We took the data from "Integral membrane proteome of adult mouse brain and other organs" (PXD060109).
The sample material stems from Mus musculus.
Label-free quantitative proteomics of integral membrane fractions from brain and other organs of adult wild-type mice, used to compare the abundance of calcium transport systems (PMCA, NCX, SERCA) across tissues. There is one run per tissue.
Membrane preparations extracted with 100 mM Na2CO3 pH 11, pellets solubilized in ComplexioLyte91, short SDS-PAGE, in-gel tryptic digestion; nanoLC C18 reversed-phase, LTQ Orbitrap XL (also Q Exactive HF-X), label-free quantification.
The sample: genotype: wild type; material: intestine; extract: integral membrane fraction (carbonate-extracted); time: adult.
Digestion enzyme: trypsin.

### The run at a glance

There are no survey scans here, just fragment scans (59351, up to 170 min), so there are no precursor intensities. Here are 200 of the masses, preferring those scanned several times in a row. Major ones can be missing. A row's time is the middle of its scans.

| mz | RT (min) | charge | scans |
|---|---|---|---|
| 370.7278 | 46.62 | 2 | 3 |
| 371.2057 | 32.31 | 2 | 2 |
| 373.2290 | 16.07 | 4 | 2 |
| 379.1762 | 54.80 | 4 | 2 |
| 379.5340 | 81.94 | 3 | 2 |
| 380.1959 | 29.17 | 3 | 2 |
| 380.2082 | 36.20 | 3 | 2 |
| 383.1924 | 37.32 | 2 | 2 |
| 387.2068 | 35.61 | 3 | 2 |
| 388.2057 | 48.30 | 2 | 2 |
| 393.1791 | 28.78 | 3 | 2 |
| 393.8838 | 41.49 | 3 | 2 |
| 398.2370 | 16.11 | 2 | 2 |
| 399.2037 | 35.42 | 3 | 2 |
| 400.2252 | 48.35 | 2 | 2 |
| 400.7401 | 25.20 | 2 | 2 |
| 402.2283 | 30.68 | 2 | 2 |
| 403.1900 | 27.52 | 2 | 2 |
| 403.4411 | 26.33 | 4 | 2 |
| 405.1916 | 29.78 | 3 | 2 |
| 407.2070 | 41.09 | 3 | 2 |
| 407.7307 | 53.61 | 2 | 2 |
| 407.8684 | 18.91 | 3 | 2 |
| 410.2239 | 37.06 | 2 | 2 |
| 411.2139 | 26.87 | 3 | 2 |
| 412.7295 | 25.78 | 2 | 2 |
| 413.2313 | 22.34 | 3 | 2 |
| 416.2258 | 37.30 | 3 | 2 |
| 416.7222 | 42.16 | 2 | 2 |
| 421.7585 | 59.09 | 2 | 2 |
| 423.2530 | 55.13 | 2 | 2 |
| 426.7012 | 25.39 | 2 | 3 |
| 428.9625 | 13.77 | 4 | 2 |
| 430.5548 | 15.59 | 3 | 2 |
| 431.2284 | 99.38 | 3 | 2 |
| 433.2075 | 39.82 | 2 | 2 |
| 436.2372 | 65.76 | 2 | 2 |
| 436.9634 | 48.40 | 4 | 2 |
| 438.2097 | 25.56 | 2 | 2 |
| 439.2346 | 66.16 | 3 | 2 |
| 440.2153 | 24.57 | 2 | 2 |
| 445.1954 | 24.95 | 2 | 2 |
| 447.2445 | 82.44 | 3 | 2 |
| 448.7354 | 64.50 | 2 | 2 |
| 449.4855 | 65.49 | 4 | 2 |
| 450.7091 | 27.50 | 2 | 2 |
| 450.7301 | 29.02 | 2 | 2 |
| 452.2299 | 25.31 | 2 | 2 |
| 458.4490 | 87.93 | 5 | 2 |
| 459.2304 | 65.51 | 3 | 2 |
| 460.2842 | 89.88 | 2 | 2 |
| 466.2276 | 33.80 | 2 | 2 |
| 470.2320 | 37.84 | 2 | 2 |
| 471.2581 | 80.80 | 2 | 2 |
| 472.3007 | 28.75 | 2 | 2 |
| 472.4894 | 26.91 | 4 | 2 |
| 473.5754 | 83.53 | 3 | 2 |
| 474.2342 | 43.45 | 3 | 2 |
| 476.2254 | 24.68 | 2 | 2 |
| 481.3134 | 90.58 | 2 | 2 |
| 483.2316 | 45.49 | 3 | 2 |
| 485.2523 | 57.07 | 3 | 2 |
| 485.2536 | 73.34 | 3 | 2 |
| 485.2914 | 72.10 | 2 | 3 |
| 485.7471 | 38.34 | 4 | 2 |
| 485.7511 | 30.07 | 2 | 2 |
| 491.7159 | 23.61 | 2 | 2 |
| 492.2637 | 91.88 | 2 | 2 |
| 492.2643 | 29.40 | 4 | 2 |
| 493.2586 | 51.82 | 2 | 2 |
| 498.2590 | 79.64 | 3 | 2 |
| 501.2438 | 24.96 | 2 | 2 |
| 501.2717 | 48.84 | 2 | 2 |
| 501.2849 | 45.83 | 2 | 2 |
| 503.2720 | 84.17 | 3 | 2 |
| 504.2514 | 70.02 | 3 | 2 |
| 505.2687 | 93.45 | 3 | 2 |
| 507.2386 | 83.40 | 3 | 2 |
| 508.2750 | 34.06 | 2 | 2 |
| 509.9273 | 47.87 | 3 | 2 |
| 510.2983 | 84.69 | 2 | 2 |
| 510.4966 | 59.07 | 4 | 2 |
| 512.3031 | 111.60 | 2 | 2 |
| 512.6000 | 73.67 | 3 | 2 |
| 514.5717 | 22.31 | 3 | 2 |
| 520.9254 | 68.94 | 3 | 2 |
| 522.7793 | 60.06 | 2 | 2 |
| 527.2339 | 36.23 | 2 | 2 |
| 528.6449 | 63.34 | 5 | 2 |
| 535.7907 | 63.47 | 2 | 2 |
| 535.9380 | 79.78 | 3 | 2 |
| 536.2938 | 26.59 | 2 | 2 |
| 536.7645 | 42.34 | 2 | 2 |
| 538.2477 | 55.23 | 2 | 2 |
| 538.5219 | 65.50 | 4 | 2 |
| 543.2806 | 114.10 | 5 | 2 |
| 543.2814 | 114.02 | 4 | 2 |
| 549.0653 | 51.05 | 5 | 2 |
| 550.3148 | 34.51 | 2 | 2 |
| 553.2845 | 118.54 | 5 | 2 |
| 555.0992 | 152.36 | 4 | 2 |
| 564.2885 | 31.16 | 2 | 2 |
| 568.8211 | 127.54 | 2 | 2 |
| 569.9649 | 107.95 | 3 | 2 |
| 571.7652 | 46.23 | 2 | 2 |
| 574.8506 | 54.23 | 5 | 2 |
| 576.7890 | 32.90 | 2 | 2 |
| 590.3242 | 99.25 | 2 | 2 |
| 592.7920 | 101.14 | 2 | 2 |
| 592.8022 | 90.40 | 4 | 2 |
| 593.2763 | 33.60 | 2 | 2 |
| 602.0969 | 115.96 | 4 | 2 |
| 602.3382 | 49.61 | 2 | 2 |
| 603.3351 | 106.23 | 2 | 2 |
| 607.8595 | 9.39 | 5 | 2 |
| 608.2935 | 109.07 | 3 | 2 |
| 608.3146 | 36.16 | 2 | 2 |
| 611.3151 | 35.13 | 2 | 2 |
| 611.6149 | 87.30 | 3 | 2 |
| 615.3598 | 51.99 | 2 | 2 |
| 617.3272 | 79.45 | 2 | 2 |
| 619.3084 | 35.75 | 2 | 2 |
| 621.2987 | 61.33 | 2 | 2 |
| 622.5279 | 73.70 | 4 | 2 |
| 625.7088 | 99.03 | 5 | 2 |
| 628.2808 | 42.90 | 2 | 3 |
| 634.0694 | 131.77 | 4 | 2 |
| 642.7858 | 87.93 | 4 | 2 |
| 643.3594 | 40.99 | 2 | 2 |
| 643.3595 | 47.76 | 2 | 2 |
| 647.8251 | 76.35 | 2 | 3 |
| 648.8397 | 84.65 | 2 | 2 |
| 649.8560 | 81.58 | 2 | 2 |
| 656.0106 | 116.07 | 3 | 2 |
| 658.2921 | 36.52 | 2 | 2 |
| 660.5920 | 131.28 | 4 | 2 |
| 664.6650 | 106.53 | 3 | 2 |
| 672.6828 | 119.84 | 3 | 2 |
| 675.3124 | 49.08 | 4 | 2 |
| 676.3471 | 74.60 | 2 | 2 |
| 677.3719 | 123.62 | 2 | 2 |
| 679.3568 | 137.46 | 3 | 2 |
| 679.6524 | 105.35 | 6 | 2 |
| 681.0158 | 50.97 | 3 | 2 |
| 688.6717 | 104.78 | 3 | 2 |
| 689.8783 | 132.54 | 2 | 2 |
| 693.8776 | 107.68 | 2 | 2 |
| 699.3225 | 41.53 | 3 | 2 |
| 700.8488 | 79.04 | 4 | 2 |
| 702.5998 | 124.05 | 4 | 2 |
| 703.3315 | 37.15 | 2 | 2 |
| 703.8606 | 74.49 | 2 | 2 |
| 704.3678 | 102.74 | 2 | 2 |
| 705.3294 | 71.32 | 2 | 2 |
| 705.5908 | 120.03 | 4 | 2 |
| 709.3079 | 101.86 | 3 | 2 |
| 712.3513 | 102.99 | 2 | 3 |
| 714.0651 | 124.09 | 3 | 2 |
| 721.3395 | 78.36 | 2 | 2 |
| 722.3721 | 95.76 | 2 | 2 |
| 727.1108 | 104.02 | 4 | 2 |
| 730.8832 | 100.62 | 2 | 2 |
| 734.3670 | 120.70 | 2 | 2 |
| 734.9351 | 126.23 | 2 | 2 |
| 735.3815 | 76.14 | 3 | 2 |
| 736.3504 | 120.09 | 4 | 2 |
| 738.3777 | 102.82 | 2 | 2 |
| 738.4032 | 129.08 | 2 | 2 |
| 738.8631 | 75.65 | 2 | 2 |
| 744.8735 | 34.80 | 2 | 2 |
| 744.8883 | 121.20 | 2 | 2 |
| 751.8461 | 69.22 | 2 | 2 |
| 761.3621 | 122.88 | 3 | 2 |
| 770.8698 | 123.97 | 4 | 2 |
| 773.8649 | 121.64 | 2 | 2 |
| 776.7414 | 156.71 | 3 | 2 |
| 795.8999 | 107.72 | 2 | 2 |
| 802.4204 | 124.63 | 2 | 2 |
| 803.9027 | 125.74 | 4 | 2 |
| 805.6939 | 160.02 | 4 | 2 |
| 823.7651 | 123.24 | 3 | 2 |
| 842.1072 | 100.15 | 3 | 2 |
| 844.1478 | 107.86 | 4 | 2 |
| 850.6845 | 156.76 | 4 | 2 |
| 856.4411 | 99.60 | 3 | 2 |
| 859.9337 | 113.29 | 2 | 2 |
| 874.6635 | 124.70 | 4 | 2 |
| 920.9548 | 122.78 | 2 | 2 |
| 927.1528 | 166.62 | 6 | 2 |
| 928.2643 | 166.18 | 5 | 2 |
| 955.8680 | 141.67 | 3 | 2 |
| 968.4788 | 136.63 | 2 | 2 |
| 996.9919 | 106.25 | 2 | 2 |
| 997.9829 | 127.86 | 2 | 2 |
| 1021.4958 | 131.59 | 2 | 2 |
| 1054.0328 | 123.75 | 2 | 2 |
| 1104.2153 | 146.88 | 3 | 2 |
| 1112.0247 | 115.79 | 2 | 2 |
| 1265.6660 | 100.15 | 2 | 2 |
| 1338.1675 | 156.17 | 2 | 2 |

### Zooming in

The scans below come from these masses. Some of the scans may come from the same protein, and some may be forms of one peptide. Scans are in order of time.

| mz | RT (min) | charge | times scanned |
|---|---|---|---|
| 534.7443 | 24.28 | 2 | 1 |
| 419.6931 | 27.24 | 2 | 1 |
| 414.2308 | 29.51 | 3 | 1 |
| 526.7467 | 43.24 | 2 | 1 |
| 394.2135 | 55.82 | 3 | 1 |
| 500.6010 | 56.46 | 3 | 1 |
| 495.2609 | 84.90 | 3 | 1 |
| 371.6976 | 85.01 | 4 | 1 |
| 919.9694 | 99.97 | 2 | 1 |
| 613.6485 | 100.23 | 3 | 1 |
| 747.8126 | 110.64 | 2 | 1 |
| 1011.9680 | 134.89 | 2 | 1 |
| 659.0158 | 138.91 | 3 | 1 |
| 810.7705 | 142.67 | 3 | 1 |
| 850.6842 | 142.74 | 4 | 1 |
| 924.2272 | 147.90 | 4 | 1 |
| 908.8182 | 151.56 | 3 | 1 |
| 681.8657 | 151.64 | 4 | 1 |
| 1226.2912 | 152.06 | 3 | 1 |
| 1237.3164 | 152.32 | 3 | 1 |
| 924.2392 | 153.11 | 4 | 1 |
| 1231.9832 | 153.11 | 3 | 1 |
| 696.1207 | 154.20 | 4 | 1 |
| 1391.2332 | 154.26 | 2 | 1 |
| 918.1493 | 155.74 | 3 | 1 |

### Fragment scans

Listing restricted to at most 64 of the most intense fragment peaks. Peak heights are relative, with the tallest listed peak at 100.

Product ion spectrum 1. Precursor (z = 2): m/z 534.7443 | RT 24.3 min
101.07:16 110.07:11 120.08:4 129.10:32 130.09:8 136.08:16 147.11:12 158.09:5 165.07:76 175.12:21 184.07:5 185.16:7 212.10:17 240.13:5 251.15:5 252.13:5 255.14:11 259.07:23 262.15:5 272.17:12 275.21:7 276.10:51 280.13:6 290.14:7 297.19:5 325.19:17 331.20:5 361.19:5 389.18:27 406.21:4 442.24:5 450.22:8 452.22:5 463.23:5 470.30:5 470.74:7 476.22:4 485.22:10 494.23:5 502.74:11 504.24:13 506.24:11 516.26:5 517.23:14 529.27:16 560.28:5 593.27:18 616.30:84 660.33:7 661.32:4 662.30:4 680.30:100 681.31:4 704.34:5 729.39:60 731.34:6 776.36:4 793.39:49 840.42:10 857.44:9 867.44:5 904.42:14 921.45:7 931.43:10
Candidate: M[+15.9949]QISSSM[+15.9949]PR
Confidence: firm
From: Solute carrier family 25 member 45 (Slc25a45, Q8CFJ7)
What each peak is: y6 at 680.30, y6-CH4SO at 616.30, y7-CH4SO at 729.39, b2 at 276.10, y7 at 793.39, b3 at 389.18, b2-NH3 at 259.07, y1 at 175.12, y5 at 593.27, b2-CH4SO at 212.10, b3-CH4SO at 325.19, y5-CH4SO at 529.27, imm(Q) at 101.07, y8-NH3 at 904.42, y2 at 272.17, y2-NH3 at 255.14, prec-CH4SO++ at 502.74, y4 at 506.24, y8-CH4SO at 857.44, y8 at 921.45, y4-CH4SO at 442.24, y8-H2O++ at 452.22, a3 at 361.19, y1-NH3 at 158.09, y6-H2O at 662.30, b4 at 476.22, y7-NH3 at 776.36

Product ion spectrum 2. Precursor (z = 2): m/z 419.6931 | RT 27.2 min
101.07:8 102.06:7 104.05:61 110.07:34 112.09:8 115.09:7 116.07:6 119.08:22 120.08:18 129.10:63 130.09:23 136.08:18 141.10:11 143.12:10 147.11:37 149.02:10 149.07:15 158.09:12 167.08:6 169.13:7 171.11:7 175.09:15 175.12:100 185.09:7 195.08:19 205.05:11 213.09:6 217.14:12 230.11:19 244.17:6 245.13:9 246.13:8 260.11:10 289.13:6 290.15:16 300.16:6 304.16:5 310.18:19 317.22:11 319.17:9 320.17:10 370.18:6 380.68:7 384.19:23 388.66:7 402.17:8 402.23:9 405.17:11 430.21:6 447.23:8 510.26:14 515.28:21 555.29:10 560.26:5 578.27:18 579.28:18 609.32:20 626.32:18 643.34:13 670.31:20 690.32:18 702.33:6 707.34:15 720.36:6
Candidate: MQM[+15.9949]DGLK
Confidence: good
From: Solute carrier family 25 member 45 (Slc25a45, Q8CFJ7)
What each peak is: y1-H2O at 129.10, imm(M) at 104.05, y1 at 147.11, y1-NH3 at 130.09, y5-CH4SO at 515.28, y5 at 579.28, y6-NH3 at 690.32, y5++ at 290.15, y6 at 707.34, y6-CH4SO at 643.34, y3 at 317.22, b2 at 260.11, imm(Q) at 101.07

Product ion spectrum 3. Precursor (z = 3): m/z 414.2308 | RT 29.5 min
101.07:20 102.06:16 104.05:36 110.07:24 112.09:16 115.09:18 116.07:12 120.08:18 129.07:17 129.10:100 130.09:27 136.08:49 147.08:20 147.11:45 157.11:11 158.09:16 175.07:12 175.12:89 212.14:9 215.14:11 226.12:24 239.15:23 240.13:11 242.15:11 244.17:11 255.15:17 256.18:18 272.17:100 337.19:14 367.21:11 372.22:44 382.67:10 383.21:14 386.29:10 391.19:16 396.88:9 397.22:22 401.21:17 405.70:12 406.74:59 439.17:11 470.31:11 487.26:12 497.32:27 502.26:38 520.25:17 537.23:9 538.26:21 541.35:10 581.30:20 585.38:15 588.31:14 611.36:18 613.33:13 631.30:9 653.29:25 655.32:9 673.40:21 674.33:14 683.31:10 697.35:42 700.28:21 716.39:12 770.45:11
Candidate: VRLQNQTEPR
Confidence: firm
From: Solute carrier family 25 member 45 (Slc25a45, Q8CFJ7)
What each peak is: y2 at 272.17, y1 at 175.12, y4 at 502.26, b4 at 497.32, b2-NH3 at 239.15, imm(Q) at 101.07, b2-NH3++ at 120.08, b2 at 256.18, b5 at 611.36, y3 at 401.21, y2-NH3 at 255.15, imm(R-NH3) at 112.09, y1-NH3 at 158.09, imm(E) at 102.06, y3-H2O at 383.21, y1-H2O at 157.11

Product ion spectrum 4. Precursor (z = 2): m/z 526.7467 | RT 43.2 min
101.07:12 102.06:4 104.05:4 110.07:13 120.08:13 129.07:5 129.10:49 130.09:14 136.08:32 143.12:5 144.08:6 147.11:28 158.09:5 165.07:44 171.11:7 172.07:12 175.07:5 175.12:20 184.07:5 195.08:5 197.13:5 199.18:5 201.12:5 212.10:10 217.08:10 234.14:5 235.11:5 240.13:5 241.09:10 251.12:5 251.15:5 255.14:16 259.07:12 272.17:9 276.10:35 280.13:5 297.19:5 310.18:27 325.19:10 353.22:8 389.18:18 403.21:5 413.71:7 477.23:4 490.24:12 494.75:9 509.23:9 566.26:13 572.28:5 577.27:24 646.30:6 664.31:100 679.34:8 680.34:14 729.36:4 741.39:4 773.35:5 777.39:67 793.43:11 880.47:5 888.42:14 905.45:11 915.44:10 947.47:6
Against scan 1, this peptide measures about 16.00 Da lighter. The peaks in common include that scan's b2, b3, y1 and y2. Moved by the same mass: that scan's y4 to 490.24, y5 to 577.27, y6 to 664.31, y7 to 777.39, y8 to 905.45.
Candidate: M[+15.9949]QISSSMPR
Confidence: firm
From: Solute carrier family 25 member 45 (Slc25a45, Q8CFJ7)
What each peak is: y6 at 664.31, y7 at 777.39, b2 at 276.10, y5 at 577.27, y1 at 175.12, b3 at 389.18, y2-NH3 at 255.14, y8-NH3 at 888.42, y4 at 490.24, imm(Q) at 101.07, b2-NH3 at 259.07, y8 at 905.45, b2-CH4SO at 212.10, b3-CH4SO at 325.19, y2 at 272.17, prec-CH4SO++ at 494.75, y6-H2O at 646.30, int(IS) at 201.12, y3 at 403.21, y1-NH3 at 158.09, int(SS) at 175.07, imm(M) at 104.05

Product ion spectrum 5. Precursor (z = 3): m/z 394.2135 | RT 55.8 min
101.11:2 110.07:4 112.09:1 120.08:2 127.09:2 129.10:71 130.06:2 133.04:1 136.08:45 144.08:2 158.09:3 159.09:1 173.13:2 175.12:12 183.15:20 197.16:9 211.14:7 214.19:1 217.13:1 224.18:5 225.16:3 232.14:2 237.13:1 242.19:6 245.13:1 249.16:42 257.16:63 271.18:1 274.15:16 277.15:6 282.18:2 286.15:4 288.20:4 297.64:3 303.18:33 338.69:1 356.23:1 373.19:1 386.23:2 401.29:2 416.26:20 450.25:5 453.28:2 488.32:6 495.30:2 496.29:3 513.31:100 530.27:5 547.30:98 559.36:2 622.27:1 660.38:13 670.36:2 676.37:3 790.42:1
Candidate: GPVHC[+57.0215]AASILR
Confidence: good
From: Solute carrier family 25 member 45 (Slc25a45, Q8CFJ7)
What each peak is: y1 at 175.12, y4 at 488.32, imm(H) at 110.07, y2 at 288.20, y1-NH3 at 158.09, y3 at 401.29, a2 at 127.09, y5 at 559.36, y7 at 790.42, imm(C(cam)) at 133.04, imm(R-NH3) at 112.09, y2-NH3 at 271.18, b6 at 622.27

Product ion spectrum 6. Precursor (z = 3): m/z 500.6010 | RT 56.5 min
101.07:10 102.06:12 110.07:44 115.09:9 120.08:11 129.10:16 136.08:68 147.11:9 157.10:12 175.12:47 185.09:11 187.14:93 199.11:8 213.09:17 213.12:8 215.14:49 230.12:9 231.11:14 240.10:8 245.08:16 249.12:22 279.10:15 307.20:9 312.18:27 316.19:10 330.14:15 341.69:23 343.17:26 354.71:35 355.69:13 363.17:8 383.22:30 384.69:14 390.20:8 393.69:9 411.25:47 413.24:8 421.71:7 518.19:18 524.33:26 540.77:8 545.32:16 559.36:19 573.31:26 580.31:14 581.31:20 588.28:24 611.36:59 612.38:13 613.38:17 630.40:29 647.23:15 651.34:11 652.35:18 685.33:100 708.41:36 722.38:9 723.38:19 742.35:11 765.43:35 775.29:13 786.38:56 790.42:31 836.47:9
Relative to scan 5, the neutral mass is about 319.16 Da heavier. Recurring here: scan 5's y1, y5 and y7.
Candidate: YRGPVHC[+57.0215]AASILR
Confidence: good
From: Solute carrier family 25 member 45 (Slc25a45, Q8CFJ7)
What each peak is: imm(Y) at 136.08, y1 at 175.12, imm(H) at 110.07, y7 at 790.42, y6 at 630.40, b5 at 573.31, y5 at 559.36, a5 at 545.32, y6-H2O at 612.38, b6++ at 355.69
Likely also present: QEYDEAGPSIVHR/3 at m/z 500.91, with y2 at 312.18, y3 at 411.25, y4 at 524.33, y5 at 611.36, y6 at 708.41, y7 at 765.43, y8 at 836.47

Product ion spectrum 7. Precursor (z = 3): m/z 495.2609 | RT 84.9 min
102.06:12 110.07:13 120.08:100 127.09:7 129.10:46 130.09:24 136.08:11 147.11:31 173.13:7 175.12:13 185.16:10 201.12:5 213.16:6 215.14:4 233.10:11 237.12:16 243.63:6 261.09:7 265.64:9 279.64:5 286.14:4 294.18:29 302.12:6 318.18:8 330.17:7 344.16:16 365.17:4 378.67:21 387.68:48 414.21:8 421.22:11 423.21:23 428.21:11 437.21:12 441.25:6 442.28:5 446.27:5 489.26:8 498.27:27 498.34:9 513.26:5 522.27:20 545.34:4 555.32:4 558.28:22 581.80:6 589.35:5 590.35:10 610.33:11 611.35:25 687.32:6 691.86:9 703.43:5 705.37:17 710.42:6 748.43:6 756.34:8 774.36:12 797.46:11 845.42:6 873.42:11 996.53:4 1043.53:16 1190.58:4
Candidate: TYRHESVLGFFK
Confidence: firm
From: Solute carrier family 25 member 45 (Slc25a45, Q8CFJ7)
What each peak is: imm(F) at 120.08, b6++ at 387.68, y1-H2O at 129.10, y1 at 147.11, y2 at 294.18, y4 at 498.27, y5 at 611.35, y1-NH3 at 130.09, b4 at 558.28, b6-H2O++ at 378.67, b9++ at 522.27, b5++ at 344.16, b9 at 1043.53, a2 at 237.12, imm(H) at 110.07, b6 at 774.36, imm(E) at 102.06, b7++ at 437.21, b7 at 873.42, y7 at 797.46, imm(Y) at 136.08, b3 at 421.22, b7-H2O++ at 428.21, y10++ at 610.33, int(VL-CO) at 185.16, y11++ at 691.86, prec-H2O+++ at 489.26, b6-H2O at 756.34, int(LGF) at 318.18, b5 at 687.32, y3 at 441.25, a7 at 845.42, int(VL) at 213.16, y6 at 710.42, b4++ at 279.64, b9-H2O++ at 513.26, b10 at 1190.58

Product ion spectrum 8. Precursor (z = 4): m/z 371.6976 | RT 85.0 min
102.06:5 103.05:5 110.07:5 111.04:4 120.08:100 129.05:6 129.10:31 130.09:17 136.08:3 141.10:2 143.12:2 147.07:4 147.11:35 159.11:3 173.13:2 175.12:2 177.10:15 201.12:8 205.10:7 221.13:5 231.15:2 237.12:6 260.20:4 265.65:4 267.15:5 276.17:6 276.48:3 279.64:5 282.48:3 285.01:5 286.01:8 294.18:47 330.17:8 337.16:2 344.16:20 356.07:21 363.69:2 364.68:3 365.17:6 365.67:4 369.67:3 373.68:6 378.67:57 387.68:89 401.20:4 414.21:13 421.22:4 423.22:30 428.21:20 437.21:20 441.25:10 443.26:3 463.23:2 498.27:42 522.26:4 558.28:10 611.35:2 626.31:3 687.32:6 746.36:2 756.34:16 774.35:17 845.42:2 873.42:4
Same neutral mass as scan 7, at another charge and at about the same time. Recurring here: scan 7's b7, b7++, b9++, y1, y2, y3, y4 and y5.
Candidate: TYRHESVLGFFK
Confidence: firm
From: Solute carrier family 25 member 45 (Slc25a45, Q8CFJ7)
What each peak is: imm(F) at 120.08, b6++ at 387.68, b6-H2O++ at 378.67, y2 at 294.18, y4 at 498.27, y1 at 147.11, y1-H2O at 129.10, b7++ at 437.21, b7-H2O++ at 428.21, b5++ at 344.16, b6 at 774.35, y1-NH3 at 130.09, b6-H2O at 756.34, int(GF-CO) at 177.10, y3 at 441.25, b4 at 558.28, int(GF) at 205.10, a2 at 237.12, y2-H2O at 276.17, b5 at 687.32, y3++ at 221.13, imm(E) at 102.06, b4++ at 279.64, imm(H) at 110.07, b3 at 421.22, b7 at 873.42, b9++ at 522.26, imm(Y) at 136.08, a6 at 746.36, y5 at 611.35, a7 at 845.42

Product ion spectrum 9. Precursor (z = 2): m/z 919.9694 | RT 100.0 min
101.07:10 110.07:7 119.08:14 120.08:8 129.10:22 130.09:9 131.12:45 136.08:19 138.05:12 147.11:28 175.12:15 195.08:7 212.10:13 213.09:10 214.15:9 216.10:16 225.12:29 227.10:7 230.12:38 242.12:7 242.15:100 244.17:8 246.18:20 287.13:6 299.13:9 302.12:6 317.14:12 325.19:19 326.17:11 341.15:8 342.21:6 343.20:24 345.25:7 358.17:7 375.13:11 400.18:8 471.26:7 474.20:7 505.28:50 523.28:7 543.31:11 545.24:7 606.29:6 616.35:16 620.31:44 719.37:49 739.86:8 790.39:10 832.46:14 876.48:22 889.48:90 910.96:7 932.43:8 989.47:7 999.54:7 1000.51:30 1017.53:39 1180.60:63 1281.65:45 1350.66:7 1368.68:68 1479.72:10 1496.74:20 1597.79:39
Candidate: LQTQSTYQGIVDC[+57.0215]VVK
Confidence: firm
From: Solute carrier family 25 member 45 (Slc25a45, Q8CFJ7)
What each peak is: b2 at 242.15, y8 at 889.48, y12 at 1368.68, y10 at 1180.60, y4 at 505.28, y6 at 719.37, y11 at 1281.65, y5 at 620.31, y14 at 1597.79, y9 at 1017.53, int(QT) at 230.12, y9-NH3 at 1000.51, b2-NH3 at 225.12, y1 at 147.11, b3 at 343.20, y1-H2O at 129.10, y2 at 246.18, y13 at 1496.74, b3-H2O at 325.19, imm(Y) at 136.08, int(QS) at 216.10, y7 at 832.46, int(QT-H2O) at 212.10, int(TQS) at 317.14, int(VDC[+57.0215]) at 375.13, b3-NH3 at 326.17, y13-NH3 at 1479.72, y14-H2O++ at 790.39, imm(Q) at 101.07, y1-NH3 at 130.09, int(TQS-H2O) at 299.13, a2 at 214.15, y13-H2O++ at 739.86, int(VDC[+57.0215]V) at 474.20, prec-H2O++ at 910.96, y3 at 345.25, y12-H2O at 1350.66, int(QTQ) at 358.17, y9-H2O at 999.54, b9-H2O at 989.47, b4 at 471.26

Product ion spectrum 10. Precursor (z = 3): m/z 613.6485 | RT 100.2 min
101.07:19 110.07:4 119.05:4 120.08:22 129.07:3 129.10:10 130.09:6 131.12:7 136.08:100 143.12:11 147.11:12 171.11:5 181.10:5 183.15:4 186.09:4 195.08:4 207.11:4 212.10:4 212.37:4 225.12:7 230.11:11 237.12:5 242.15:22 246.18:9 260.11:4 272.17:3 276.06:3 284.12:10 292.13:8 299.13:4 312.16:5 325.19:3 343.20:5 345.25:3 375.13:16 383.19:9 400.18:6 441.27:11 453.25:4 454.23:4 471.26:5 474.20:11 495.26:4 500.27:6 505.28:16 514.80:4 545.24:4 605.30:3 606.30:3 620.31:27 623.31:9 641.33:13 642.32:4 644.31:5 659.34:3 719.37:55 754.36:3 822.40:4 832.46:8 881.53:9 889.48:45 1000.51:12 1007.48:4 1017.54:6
The same neutral mass as scan 9, in a different charge state and at about the same time. The peaks in common include that scan's y2, y3, y4, y5, y6, y7, y8 and y9.
Candidate: LQTQSTYQGIVDC[+57.0215]VVK
Confidence: firm
From: Solute carrier family 25 member 45 (Slc25a45, Q8CFJ7)
What each peak is: imm(Y) at 136.08, y6 at 719.37, y8 at 889.48, y5 at 620.31, b2 at 242.15, imm(Q) at 101.07, y4 at 505.28, int(VDC[+57.0215]) at 375.13, y11++ at 641.33, y1 at 147.11, y9-NH3 at 1000.51, int(QT) at 230.11, int(VDC[+57.0215]V) at 474.20, int(GI-CO) at 143.12, y1-H2O at 129.10, y2 at 246.18, int(YQ) at 292.13, y7 at 832.46, b2-NH3 at 225.12, y9-H2O++ at 500.27, y9 at 1017.54, y1-NH3 at 130.09, int(GI) at 171.11, b4 at 471.26, b3 at 343.20, b4-H2O at 453.25, b6-NH3 at 642.32, int(QG) at 186.09, b4-NH3 at 454.23, int(C[+57.0215]V) at 260.11, int(QT-H2O) at 212.10, b9 at 1007.48, b7 at 822.40, int(DC[+57.0215]) at 276.06, b3-H2O at 325.19, b6 at 659.34, y3 at 345.25

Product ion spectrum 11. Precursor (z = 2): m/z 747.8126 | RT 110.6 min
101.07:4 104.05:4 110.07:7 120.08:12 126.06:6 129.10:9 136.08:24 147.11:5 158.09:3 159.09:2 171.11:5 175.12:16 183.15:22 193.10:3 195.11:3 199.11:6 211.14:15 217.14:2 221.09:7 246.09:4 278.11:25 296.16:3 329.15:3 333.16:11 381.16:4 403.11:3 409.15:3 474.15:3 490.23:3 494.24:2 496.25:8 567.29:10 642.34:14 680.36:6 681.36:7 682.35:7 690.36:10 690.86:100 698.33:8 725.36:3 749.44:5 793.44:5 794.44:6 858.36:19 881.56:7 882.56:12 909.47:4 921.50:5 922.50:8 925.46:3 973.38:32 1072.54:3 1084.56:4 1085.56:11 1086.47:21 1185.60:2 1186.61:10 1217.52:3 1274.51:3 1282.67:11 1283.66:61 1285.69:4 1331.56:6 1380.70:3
Candidate: YGGMLDC[+57.0215]MASSFR
Confidence: firm
From: Solute carrier family 25 member 45 (Slc25a45, Q8CFJ7)
What each peak is: y8 at 973.38, b3 at 278.11, imm(Y) at 136.08, y9 at 1086.47, y7 at 858.36, y1 at 175.12, imm(F) at 120.08, y5 at 567.29, y4 at 496.25, y6 at 698.33, b2 at 221.09, y12 at 1331.56, int(GGM) at 246.09, imm(M) at 104.05, a4 at 381.16, b4 at 409.15, y10 at 1217.52, a2 at 193.10, y1-NH3 at 158.09

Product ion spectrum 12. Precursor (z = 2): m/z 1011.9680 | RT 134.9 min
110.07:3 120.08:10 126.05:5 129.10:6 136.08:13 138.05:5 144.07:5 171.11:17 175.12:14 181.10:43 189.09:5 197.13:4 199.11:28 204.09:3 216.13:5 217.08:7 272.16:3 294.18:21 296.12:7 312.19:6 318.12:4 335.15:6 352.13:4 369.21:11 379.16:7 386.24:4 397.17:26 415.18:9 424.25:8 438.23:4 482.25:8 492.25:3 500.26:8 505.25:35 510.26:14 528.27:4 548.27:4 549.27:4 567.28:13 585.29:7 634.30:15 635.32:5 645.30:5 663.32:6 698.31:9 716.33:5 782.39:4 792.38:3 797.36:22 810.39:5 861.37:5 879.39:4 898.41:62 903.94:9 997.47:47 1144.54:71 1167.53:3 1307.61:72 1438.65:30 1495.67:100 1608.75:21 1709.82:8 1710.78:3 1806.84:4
Candidate: DTPTLGMYFVTYEGLC[+57.0215]R
Confidence: firm
From: Solute carrier family 25 member 45 (Slc25a45, Q8CFJ7)
What each peak is: y12 at 1495.67, y10 at 1307.61, y9 at 1144.54, y7 at 898.41, y8 at 997.47, int(TP-H2O) at 181.10, y4 at 505.25, y11 at 1438.65, int(TP) at 199.11, b4-H2O at 397.17, y6 at 797.36, int(PTL-H2O) at 294.18, y13 at 1608.75, int(LG) at 171.11, y5 at 634.30, b5-H2O at 510.26, y1 at 175.12, imm(Y) at 136.08, b6-H2O at 567.28, int(PTLG) at 369.21, imm(F) at 120.08, b4 at 415.18, y15++ at 903.94, b7-H2O at 698.31, int(PTLGM) at 500.26, y14 at 1709.82, b3-H2O at 296.12, b6 at 585.29, b2 at 217.08, y2 at 335.15, int(PTLGMY) at 663.32, int(PTL) at 312.19, b7 at 716.33, a2 at 189.09, y10-H2O++ at 645.30, b8-H2O at 861.37, y2-NH3 at 318.12, int(GMY) at 352.13, b8 at 879.39, y15 at 1806.84, b5 at 528.27, int(TLG) at 272.16

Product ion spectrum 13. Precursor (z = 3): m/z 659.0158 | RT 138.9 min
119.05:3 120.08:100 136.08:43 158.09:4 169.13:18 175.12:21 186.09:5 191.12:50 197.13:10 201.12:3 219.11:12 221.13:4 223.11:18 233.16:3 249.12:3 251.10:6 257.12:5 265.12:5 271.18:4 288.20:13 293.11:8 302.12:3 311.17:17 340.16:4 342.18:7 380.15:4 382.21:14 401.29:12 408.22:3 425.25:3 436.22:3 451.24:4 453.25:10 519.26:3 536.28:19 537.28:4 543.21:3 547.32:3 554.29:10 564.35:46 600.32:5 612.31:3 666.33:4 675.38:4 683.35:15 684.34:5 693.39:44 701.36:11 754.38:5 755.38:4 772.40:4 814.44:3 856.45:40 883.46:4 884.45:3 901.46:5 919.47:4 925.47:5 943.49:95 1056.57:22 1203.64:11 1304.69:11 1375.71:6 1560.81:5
Candidate: AFPVNAATFLSYEYLLR
Confidence: firm
From: Solute carrier family 25 member 45 (Slc25a45, Q8CFJ7)
What each peak is: imm(F) at 120.08, y7 at 943.49, a2 at 191.12, y4 at 564.35, y5 at 693.39, imm(Y) at 136.08, y6 at 856.45, y8 at 1056.57, y1 at 175.12, int(SY-CO) at 223.11, int(PV-CO) at 169.13, int(PVN) at 311.17, int(PVNA) at 382.21, y2 at 288.20, b2 at 219.11, y3 at 401.29, y9 at 1203.64, y10 at 1304.69, int(PVNAAT) at 554.29, int(PVNAA) at 453.25, int(PV) at 197.13, int(YE) at 293.11, y11 at 1375.71, int(SY) at 251.10, int(NA) at 186.09, b6 at 600.32, y13 at 1560.81, b8-H2O at 754.38, y7-H2O at 925.47, int(YE-CO) at 265.12, int(NAA) at 257.12, b8 at 772.40, y2-NH3 at 271.18, y5-H2O at 675.38, int(SYE) at 380.15, y1-NH3 at 158.09, int(TF-CO) at 221.13, b8-NH3 at 755.38, b9 at 919.47, int(LS) at 201.12, int(TF) at 249.12, y4-NH3 at 547.32, int(SYEY) at 543.21

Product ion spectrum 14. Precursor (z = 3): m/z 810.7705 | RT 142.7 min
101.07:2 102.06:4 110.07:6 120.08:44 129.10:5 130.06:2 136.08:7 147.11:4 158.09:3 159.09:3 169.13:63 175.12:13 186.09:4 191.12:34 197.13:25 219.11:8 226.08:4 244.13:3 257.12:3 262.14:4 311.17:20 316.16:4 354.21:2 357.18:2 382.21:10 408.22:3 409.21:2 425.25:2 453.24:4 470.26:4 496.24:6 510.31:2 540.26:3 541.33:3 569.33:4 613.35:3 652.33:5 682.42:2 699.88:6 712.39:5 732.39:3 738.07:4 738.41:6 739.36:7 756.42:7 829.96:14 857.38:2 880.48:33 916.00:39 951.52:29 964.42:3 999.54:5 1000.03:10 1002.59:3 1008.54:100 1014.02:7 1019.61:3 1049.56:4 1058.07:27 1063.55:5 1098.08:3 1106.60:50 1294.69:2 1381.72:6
Against scan 13, the neutral mass is about 455.26 Da heavier. Shared peaks include that scan's b2 and y1. Moved by the same mass: that scan's y4 to 1019.61 (y7 here).
Candidate: AFPVNAATFLSYEYLLRLWR
Confidence: firm
From: Solute carrier family 25 member 45 (Slc25a45, Q8CFJ7)
What each peak is: y16++ at 1008.54, int(PV-CO) at 169.13, y18++ at 1106.60, imm(F) at 120.08, y14++ at 916.00, a2 at 191.12, y13++ at 880.48, y15++ at 951.52, y17++ at 1058.07, int(PV) at 197.13, int(PVN) at 311.17, y12++ at 829.96, y1 at 175.12, int(PVNA) at 382.21, y16-NH3++ at 1000.03, b2 at 219.11, imm(Y) at 136.08, y11++ at 756.42, y10-NH3 at 1381.72, y10++ at 699.88, int(NA) at 186.09, imm(E) at 102.06, int(PVNAA) at 453.24, y18+++ at 738.07, b3 at 316.16, y17-NH3++ at 1049.56, imm(W) at 159.09, int(NAA) at 257.12, y18-NH3++ at 1098.08, y7 at 1019.61, y1-NH3 at 158.09, y7-NH3 at 1002.59, int(AAT) at 244.13, y4-NH3 at 613.35, y7++ at 510.31, y9-NH3 at 1294.69

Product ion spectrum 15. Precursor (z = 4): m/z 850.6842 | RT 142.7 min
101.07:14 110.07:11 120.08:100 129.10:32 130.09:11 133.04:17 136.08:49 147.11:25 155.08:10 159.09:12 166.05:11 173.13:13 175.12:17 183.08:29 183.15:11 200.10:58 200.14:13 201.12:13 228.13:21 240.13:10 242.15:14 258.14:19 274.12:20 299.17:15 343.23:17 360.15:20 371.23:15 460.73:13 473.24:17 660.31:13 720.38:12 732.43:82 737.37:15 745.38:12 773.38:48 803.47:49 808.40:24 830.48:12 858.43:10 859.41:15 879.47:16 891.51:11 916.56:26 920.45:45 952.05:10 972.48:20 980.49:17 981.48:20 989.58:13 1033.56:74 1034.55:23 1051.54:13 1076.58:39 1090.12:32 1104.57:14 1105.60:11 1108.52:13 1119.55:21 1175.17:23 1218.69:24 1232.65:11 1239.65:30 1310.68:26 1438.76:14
Candidate: AQPPSYTNIFIAGC[+57.0215]TGGLLQAYC[+57.0215]LAPFDLIK
Confidence: good
From: Solute carrier family 25 member 45 (Slc25a45, Q8CFJ7)
What each peak is: imm(F) at 120.08, y6 at 732.43, b2 at 200.10, y7 at 803.47, imm(Y) at 136.08, y9 at 1076.58, y1-H2O at 129.10, y10 at 1239.65, b2-NH3 at 183.08, y11 at 1310.68, y8 at 916.56, y1 at 147.11, b10 at 1119.55, int(NI) at 228.13, b9 at 972.48, int(C[+57.0215]L) at 274.12, int(PFDL) at 473.24, imm(C(cam)) at 133.04, imm(Q) at 101.07, int(LQ) at 242.15, y12 at 1438.76, int(NI-CO) at 200.14, y1-NH3 at 130.09

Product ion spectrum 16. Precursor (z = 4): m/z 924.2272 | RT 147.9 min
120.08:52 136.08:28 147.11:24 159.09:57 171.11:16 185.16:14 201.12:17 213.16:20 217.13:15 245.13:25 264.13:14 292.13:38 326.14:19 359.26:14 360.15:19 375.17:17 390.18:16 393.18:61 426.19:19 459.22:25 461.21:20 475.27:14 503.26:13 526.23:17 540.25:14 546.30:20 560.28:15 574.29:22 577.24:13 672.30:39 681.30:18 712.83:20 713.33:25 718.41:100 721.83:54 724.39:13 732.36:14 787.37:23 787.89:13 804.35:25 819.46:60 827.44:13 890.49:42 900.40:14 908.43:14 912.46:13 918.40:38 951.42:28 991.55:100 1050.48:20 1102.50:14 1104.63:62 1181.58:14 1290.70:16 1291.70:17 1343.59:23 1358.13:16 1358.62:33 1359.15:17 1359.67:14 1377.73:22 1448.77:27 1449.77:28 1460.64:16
Candidate: QYTPEGQNPSSATVLVAGGFAGIASWITATPFDVIK
Confidence: good
From: Solute carrier family 25 member 45 (Slc25a45, Q8CFJ7)
What each peak is: y6 at 718.41, y9 at 991.55, y10 at 1104.63, b3 at 393.18, y7 at 819.46, imm(W) at 159.09, imm(F) at 120.08, y8 at 890.49, b8 at 918.40, b2 at 292.13, y13 M+1 at 1449.77, imm(Y) at 136.08, y13 at 1448.77, b7 at 804.35, int(PF) at 245.13, int(PFDV) at 459.22, y1 at 147.11, b13-H2O at 1343.59, y12 at 1377.73, int(VL) at 213.16, int(PFD) at 360.15, int(PEGQN) at 526.23, y11 M+1 at 1291.70, int(TV) at 201.12, b3-H2O at 375.17, y11 at 1290.70, int(VA) at 171.11, int(PF-CO) at 217.13, int(VL-CO) at 185.16, a2 at 264.13, y3 at 359.26

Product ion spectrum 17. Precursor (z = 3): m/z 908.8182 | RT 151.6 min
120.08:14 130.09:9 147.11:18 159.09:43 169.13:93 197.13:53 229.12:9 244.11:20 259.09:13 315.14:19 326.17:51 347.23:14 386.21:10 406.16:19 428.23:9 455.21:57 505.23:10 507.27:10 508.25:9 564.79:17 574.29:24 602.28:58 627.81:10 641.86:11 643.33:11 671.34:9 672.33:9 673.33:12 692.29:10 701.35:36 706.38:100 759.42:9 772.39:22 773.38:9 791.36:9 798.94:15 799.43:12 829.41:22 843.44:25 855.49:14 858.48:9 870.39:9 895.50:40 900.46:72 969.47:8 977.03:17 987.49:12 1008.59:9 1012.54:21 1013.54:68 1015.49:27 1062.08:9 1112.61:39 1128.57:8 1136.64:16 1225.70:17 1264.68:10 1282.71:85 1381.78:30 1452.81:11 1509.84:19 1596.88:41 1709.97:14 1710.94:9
Candidate: PVEEFVAGWISGAVGLVLGHPFDTVK
Confidence: firm
From: Solute carrier family 25 member 45 (Slc25a45, Q8CFJ7)
What each peak is: y6 at 706.38, a2 at 169.13, y12 at 1282.71, y8 at 900.46, y9 at 1013.54, b5 at 602.28, b4 at 455.21, b2 at 197.13, b3 at 326.17, imm(W) at 159.09, y16 at 1596.88, y10 at 1112.61, b6 at 701.35, y13 at 1381.78, b9 at 1015.49, y7 at 843.44, a5 at 574.29, b8 at 829.41, b7 at 772.39, y20++ at 1012.54, int(GW) at 244.11, int(EEF) at 406.16, y15 at 1509.84, y1 at 147.11, y11 at 1225.70, y19++ at 977.03, y16++ at 798.94, y3 at 347.23, y17 at 1709.97, y17++ at 855.49, imm(F) at 120.08, int(EE) at 259.09, a9 at 987.49, y14 at 1452.81, y12++ at 641.86, y9++ at 507.27, y24++ at 1264.68, int(VEEF) at 505.23, y1-NH3 at 130.09, int(AGWI) at 428.23, y21++ at 1062.08, int(VE) at 229.12, b10 at 1128.57

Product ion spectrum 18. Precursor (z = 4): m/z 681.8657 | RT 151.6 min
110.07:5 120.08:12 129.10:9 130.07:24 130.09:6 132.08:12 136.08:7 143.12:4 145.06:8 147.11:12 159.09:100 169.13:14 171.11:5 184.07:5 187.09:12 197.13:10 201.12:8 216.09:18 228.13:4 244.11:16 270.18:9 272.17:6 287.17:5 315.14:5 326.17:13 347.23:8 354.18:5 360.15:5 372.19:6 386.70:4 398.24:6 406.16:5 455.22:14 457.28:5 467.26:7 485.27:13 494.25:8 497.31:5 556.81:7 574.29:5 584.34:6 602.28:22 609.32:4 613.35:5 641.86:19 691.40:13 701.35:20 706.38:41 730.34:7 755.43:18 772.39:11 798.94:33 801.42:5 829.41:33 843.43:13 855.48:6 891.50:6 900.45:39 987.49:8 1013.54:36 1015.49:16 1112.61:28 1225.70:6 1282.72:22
The same neutral mass as scan 17, at another charge and at about the same time. Recurring here: that scan's y8, y9, y10, y11, y12, y12++, y16++ and y17++.
Candidate: PVEEFVAGWISGAVGLVLGHPFDTVK
Confidence: firm
From: Solute carrier family 25 member 45 (Slc25a45, Q8CFJ7)
What each peak is: imm(W) at 159.09, y6 at 706.38, y8 at 900.45, y9 at 1013.54, b8 at 829.41, y16++ at 798.94, y10 at 1112.61, y12 at 1282.72, b5 at 602.28, b6 at 701.35, y12++ at 641.86, y15++ at 755.43, int(GW) at 244.11, b9 at 1015.49, a2 at 169.13, b4 at 455.22, y7 at 843.43, y13++ at 691.40, b3 at 326.17, y1 at 147.11, imm(F) at 120.08, b7 at 772.39, b2 at 197.13, int(VGL) at 270.18, y1-H2O at 129.10, y3 at 347.23, int(SG) at 145.06, int(IS) at 201.12, a9 at 987.49, y10++ at 556.81, y17++ at 855.48, y11 at 1225.70, y1-NH3 at 130.09, int(EEF) at 406.16, imm(H) at 110.07, a5 at 574.29, a8 at 801.42, int(PFD) at 360.15, int(VA) at 171.11, y11++ at 613.35, y5 at 609.32, int(VAG) at 228.13, int(VA-CO) at 143.12

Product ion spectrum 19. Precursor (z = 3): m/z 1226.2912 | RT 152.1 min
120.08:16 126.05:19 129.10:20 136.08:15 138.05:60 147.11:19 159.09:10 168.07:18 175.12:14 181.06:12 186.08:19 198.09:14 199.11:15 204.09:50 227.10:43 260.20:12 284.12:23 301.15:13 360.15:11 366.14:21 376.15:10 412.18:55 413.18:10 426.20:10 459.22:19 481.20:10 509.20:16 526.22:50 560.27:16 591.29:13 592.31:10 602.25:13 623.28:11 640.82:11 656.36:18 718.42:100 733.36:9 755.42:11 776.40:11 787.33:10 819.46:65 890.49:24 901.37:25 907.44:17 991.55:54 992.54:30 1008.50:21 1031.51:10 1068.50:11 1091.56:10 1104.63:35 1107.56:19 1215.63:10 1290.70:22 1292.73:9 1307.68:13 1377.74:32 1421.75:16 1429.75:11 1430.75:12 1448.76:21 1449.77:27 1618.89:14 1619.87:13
Against scan 16, the neutral mass is about 17.03 Da lighter. The peaks in common include that scan's y6, y7, y8, y9, y10, y11, y12 and y13. Moved by the same mass: scan 16's b3 to 376.15, b7 to 787.33, b8 to 901.37.
Candidate: [-17.0265]-QYTPEGQNPSSATVLVAGGFAGIASWITATPFDVIK
Confidence: good
From: Solute carrier family 25 member 45 (Slc25a45, Q8CFJ7)
What each peak is: y6 at 718.42, y7 at 819.46, int(PEGQ) at 412.18, y9 at 991.55, int(PEGQN) at 526.22, y10 at 1104.63, y12 at 1377.74, y13 M+1 at 1449.77, b8 at 901.37, y8 at 890.49, int(PEG) at 284.12, y11 at 1290.70, y13 at 1448.76, y1-H2O at 129.10, y1 at 147.11, int(PFDV) at 459.22, imm(F) at 120.08, imm(Y) at 136.08, y15 at 1618.89, b5 at 602.25, y13-H2O at 1430.75, y2 at 260.20, int(PFD) at 360.15, int(PEGQNP) at 623.28, b3 at 376.15, b7 at 787.33, imm(W) at 159.09

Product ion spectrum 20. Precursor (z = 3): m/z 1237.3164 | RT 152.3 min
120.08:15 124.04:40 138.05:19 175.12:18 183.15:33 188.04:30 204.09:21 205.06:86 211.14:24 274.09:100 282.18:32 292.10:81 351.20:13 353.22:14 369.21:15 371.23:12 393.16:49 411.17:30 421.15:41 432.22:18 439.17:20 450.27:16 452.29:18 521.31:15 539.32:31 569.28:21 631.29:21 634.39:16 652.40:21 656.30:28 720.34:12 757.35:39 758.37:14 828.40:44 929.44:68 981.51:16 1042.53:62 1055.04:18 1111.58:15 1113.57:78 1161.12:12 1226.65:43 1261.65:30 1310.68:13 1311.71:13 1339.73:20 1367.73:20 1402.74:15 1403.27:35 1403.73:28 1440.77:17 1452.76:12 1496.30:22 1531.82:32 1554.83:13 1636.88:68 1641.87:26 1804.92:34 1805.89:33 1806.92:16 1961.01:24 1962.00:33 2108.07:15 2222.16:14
Candidate: GM[+15.9949]SFPIASVALVNSVLFGVYSNTLLALTATSHQER
Confidence: firm
From: Solute carrier family 25 member 45 (Slc25a45, Q8CFJ7)
What each peak is: b3-H2O at 274.09, b2 at 205.06, b3 at 292.10, y10 at 1113.57, y8 at 929.44, y9 at 1042.53, y7 at 828.40, y11 at 1226.65, b4-H2O at 421.15, y6 at 757.35, y16 at 1804.92, y18 M+1 at 1962.00, int(PI-CO) at 183.15, int(PIA) at 282.18, int(PIASVA) at 539.32, a4 at 411.17, y5 at 656.30, y15 at 1641.87, y18 at 1961.01, int(PI) at 211.14, b6-H2O at 631.29, y4 at 569.28, y12 at 1339.73, b4 at 439.17, y3 at 432.22, y1 at 175.12, y13 at 1440.77, b18 at 1806.92, y19 at 2108.07, int(PIAS) at 369.21, imm(F) at 120.08, y26++ at 1402.74, y14 at 1554.83, y24++ at 1310.68, b7 at 720.34, int(IASV) at 371.23

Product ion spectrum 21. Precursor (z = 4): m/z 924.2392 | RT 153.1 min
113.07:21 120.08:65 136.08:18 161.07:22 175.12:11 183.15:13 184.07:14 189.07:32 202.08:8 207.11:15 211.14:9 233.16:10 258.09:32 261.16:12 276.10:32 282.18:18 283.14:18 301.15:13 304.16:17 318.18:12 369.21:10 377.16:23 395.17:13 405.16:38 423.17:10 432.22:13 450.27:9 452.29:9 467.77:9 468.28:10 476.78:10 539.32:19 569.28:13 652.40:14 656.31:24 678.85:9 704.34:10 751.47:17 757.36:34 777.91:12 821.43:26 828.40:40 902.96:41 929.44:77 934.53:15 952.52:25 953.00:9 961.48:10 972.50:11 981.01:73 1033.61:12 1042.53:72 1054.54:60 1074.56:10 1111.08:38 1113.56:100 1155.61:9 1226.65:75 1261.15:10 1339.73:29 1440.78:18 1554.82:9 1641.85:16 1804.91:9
Against scan 20, this peptide measures about 16.00 Da lighter. Recurring here: that scan's y9, y10, y11, y12, y13, y14, y15 and y16. Moved by the same mass: scan 20's b2 to 189.07, b3 to 276.10, b4 to 423.17, b7 to 704.34.
Candidate: GMSFPIASVALVNSVLFGVYSNTLLALTATSHQER
Confidence: firm
From: Solute carrier family 25 member 45 (Slc25a45, Q8CFJ7)
What each peak is: y10 at 1113.56, y8 at 929.44, y11 at 1226.65, y18++ at 981.01, y9 at 1042.53, imm(F) at 120.08, y19++ at 1054.54, y16++ at 902.96, y7 at 828.40, b4-H2O at 405.16, y20++ at 1111.08, y6 at 757.36, b2 at 189.07, b3 at 276.10, b3-H2O at 258.09, y12 at 1339.73, y15++ at 821.43, y5 at 656.31, a2 at 161.07, int(PIASVA) at 539.32, int(VNS-H2O) at 283.14, int(PIA) at 282.18, imm(Y) at 136.08, y13 at 1440.78, y2 at 304.16, y15 at 1641.85, int(NS-H2O) at 184.07, int(VNS) at 301.15, a4 at 395.17, y3 at 432.22, y4 at 569.28, int(PI-CO) at 183.15, int(LFG) at 318.18, y14++ at 777.91, int(LF) at 261.16, y1 at 175.12, y18-NH3++ at 972.50, int(PIASV) at 468.28, b4 at 423.17, int(LF-CO) at 233.16, y23++ at 1261.15, b11 at 1074.56, b10 at 961.48, b7 at 704.34, int(PIAS) at 369.21, y16 at 1804.91, y14 at 1554.82, b12-H2O at 1155.61, int(PI) at 211.14, int(NS) at 202.08

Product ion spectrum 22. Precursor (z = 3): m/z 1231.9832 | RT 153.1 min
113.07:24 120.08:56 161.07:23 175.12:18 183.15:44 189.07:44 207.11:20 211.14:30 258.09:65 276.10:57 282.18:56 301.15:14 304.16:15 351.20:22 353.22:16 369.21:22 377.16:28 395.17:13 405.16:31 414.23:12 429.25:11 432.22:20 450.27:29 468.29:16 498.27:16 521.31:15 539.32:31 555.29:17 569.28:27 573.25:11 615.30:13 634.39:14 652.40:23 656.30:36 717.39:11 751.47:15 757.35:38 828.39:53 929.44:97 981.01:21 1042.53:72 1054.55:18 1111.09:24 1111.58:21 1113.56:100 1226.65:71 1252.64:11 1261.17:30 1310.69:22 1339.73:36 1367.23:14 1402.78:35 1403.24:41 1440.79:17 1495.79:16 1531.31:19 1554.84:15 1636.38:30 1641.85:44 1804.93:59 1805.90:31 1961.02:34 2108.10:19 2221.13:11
The same neutral mass as scan 21, in a different charge state and at about the same time. The peaks in common include scan 21's y13, y14, y15, y16, y18++, y19++, y20++ and y23++.
Candidate: GMSFPIASVALVNSVLFGVYSNTLLALTATSHQER
Confidence: firm
From: Solute carrier family 25 member 45 (Slc25a45, Q8CFJ7)
What each peak is: y10 at 1113.56, y8 at 929.44, y9 at 1042.53, y11 at 1226.65, b3-H2O at 258.09, y16 at 1804.93, b3 at 276.10, int(PIA) at 282.18, imm(F) at 120.08, y7 at 828.39, y15 at 1641.85, int(PI-CO) at 183.15, b2 at 189.07, y6 at 757.35, y12 at 1339.73, y5 at 656.30, y26++ at 1402.78, y18 at 1961.02, b4-H2O at 405.16, int(PI) at 211.14, y31++ at 1636.38, y23++ at 1261.17, y4 at 569.28, y20++ at 1111.09, a2 at 161.07, int(PIAS) at 369.21, y24++ at 1310.69, y18++ at 981.01, y3 at 432.22, y19 at 2108.10, y29++ at 1531.31, y19++ at 1054.55, y1 at 175.12, y13 at 1440.79, y28++ at 1495.79, int(PIASV) at 468.29, y14 at 1554.84, y2 at 304.16, y25++ at 1367.23, int(VNS) at 301.15, b6-H2O at 615.30, int(LVNS) at 414.23, y23-NH3++ at 1252.64, y20 at 2221.13, int(FPIA) at 429.25

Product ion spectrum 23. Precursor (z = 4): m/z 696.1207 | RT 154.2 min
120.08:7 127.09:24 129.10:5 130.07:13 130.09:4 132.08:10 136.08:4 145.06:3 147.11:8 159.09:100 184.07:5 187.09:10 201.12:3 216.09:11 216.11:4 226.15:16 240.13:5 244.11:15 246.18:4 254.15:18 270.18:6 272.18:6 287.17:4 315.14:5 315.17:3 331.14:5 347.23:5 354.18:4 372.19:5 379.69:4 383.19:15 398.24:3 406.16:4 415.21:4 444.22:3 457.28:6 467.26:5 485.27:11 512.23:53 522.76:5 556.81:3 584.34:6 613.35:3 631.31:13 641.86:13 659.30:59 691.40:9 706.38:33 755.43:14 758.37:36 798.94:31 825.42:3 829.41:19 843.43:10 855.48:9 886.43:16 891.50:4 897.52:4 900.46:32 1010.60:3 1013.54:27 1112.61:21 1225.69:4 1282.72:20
Relative to scan 18, the neutral mass is about 57.02 Da heavier. The peaks in common include that scan's y11, y11++, y12, y12++, y13++, y15++, y16++ and y17++. Moved by the same mass: scan 18's b2 to 254.15, b3 to 383.19, b4 to 512.23, b5 to 659.30, b6 to 758.37.
Candidate: [+57.0215]-PVEEFVAGWISGAVGLVLGHPFDTVK
Confidence: fair
From: Solute carrier family 25 member 45 (Slc25a45, Q8CFJ7), if the peptide is right
What each peak is: imm(W) at 159.09, b5 at 659.30, b4 at 512.23, b6 at 758.37, y6 at 706.38, y8 at 900.46, y16++ at 798.94, y9 at 1013.54, a1 at 127.09, y10 at 1112.61, y12 at 1282.72, b7 at 829.41, b2 at 254.15, b8 at 886.43, a2 at 226.15, b3 at 383.19, int(GW) at 244.11, y15++ at 755.43, y12++ at 641.86, a5 at 631.31, y7 at 843.43, y17++ at 855.48, y13++ at 691.40, y1 at 147.11, imm(F) at 120.08, int(VGL) at 270.18, int(AGW) at 315.14, y3 at 347.23, y1-H2O at 129.10, y11 at 1225.69, int(GW-CO) at 216.11, int(EEF) at 406.16, y1-NH3 at 130.09, y2 at 246.18, int(SGAV) at 315.17, y11++ at 613.35, int(SG) at 145.06, int(GWIS) at 444.22, y10++ at 556.81, y7-H2O at 825.42, int(IS) at 201.12

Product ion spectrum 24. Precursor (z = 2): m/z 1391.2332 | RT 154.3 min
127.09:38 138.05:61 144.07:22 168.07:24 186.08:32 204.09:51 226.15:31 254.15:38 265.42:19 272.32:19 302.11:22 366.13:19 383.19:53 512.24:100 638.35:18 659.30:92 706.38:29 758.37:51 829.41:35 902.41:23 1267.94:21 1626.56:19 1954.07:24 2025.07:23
Candidate: [+57.0215]-PVEEFVAGWISGAVGLVLGHPFDTVK
Confidence: tentative
From: Solute carrier family 25 member 45 (Slc25a45, Q8CFJ7), if the peptide is right
What each peak is: b4 at 512.24, b5 at 659.30, b3 at 383.19, b6 at 758.37, a1 at 127.09, b2 at 254.15, b7 at 829.41, a2 at 226.15, y6 at 706.38

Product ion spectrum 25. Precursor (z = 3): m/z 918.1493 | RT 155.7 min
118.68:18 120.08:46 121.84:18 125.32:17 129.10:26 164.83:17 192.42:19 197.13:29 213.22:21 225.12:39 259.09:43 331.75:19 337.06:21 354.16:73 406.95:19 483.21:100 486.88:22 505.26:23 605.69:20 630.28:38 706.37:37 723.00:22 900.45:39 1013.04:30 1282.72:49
Candidate: [+27.9949]-PVEEFVAGWISGAVGLVLGHPFDTVK
Confidence: tentative
From: Solute carrier family 25 member 45 (Slc25a45, Q8CFJ7), if the peptide is right
What each peak is: b4 at 483.21, b3 at 354.16, y12 at 1282.72, imm(F) at 120.08, int(EE) at 259.09, b2 at 225.12, y8 at 900.45, b5 at 630.28, y6 at 706.37, a2 at 197.13, y1-H2O at 129.10

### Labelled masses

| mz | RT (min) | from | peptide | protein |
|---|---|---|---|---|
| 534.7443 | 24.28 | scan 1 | M[+15.9949]QISSSM[+15.9949]PR | Slc25a45 |
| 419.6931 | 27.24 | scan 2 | MQM[+15.9949]DGLK | Slc25a45 |
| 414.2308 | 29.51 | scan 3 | VRLQNQTEPR | Slc25a45 |
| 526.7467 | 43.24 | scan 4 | M[+15.9949]QISSSMPR | Slc25a45 |
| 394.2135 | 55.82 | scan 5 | GPVHC[+57.0215]AASILR | Slc25a45 |
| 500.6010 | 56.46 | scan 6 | YRGPVHC[+57.0215]AASILR | Slc25a45 |
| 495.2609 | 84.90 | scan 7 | TYRHESVLGFFK | Slc25a45 |
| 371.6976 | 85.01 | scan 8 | TYRHESVLGFFK | Slc25a45 |
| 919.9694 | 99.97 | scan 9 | LQTQSTYQGIVDC[+57.0215]VVK | Slc25a45 |
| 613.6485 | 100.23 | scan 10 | LQTQSTYQGIVDC[+57.0215]VVK | Slc25a45 |
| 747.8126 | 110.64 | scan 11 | YGGMLDC[+57.0215]MASSFR | Slc25a45 |
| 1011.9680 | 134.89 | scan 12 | DTPTLGMYFVTYEGLC[+57.0215]R | Slc25a45 |
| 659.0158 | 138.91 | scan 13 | AFPVNAATFLSYEYLLR | Slc25a45 |
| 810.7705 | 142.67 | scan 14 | AFPVNAATFLSYEYLLRLWR | Slc25a45 |
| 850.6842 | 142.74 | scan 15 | AQPPSYTNIFIAGC[+57.0215]TGGLLQAYC[+57.0215]LAPFDLIK | Slc25a45 |
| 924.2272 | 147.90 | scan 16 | QYTPEGQNPSSATVLVAGGFAGIASWITATPFDVIK | Slc25a45 |
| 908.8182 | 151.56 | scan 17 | PVEEFVAGWISGAVGLVLGHPFDTVK | Slc25a45 |
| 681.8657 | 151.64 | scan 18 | PVEEFVAGWISGAVGLVLGHPFDTVK | Slc25a45 |
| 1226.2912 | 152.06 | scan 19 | [-17.0265]-QYTPEGQNPSSATVLVAGGFAGIASWITATPFDVIK | Slc25a45 |
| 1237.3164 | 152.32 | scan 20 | GM[+15.9949]SFPIASVALVNSVLFGVYSNTLLALTATSHQER | Slc25a45 |
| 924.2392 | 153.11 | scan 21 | GMSFPIASVALVNSVLFGVYSNTLLALTATSHQER | Slc25a45 |
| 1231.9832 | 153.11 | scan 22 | GMSFPIASVALVNSVLFGVYSNTLLALTATSHQER | Slc25a45 |
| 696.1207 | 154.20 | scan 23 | [+57.0215]-PVEEFVAGWISGAVGLVLGHPFDTVK (uncertain) | Slc25a45, if the peptide is right |
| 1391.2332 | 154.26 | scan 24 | [+57.0215]-PVEEFVAGWISGAVGLVLGHPFDTVK (only a guess) | Slc25a45, if the peptide is right |
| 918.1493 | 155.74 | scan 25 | [+27.9949]-PVEEFVAGWISGAVGLVLGHPFDTVK (only a guess) | Slc25a45, if the peptide is right |

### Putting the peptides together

- Scans 1, 2, 3, 4, 5, 6, 7, 8, 9, 10, 11, 12, 13, 14, 15, 16, 17, 18, 19, 20, 21 and 22: 15 peptides of Solute carrier family 25 member 45 (Slc25a45, Q8CFJ7). These scans cover residues 2-27, 30-92, 94-156, 174-226, 229-235, 239-251 and 269-288 of its 288 residues. Scans 23, 24 and 25 may belong here too.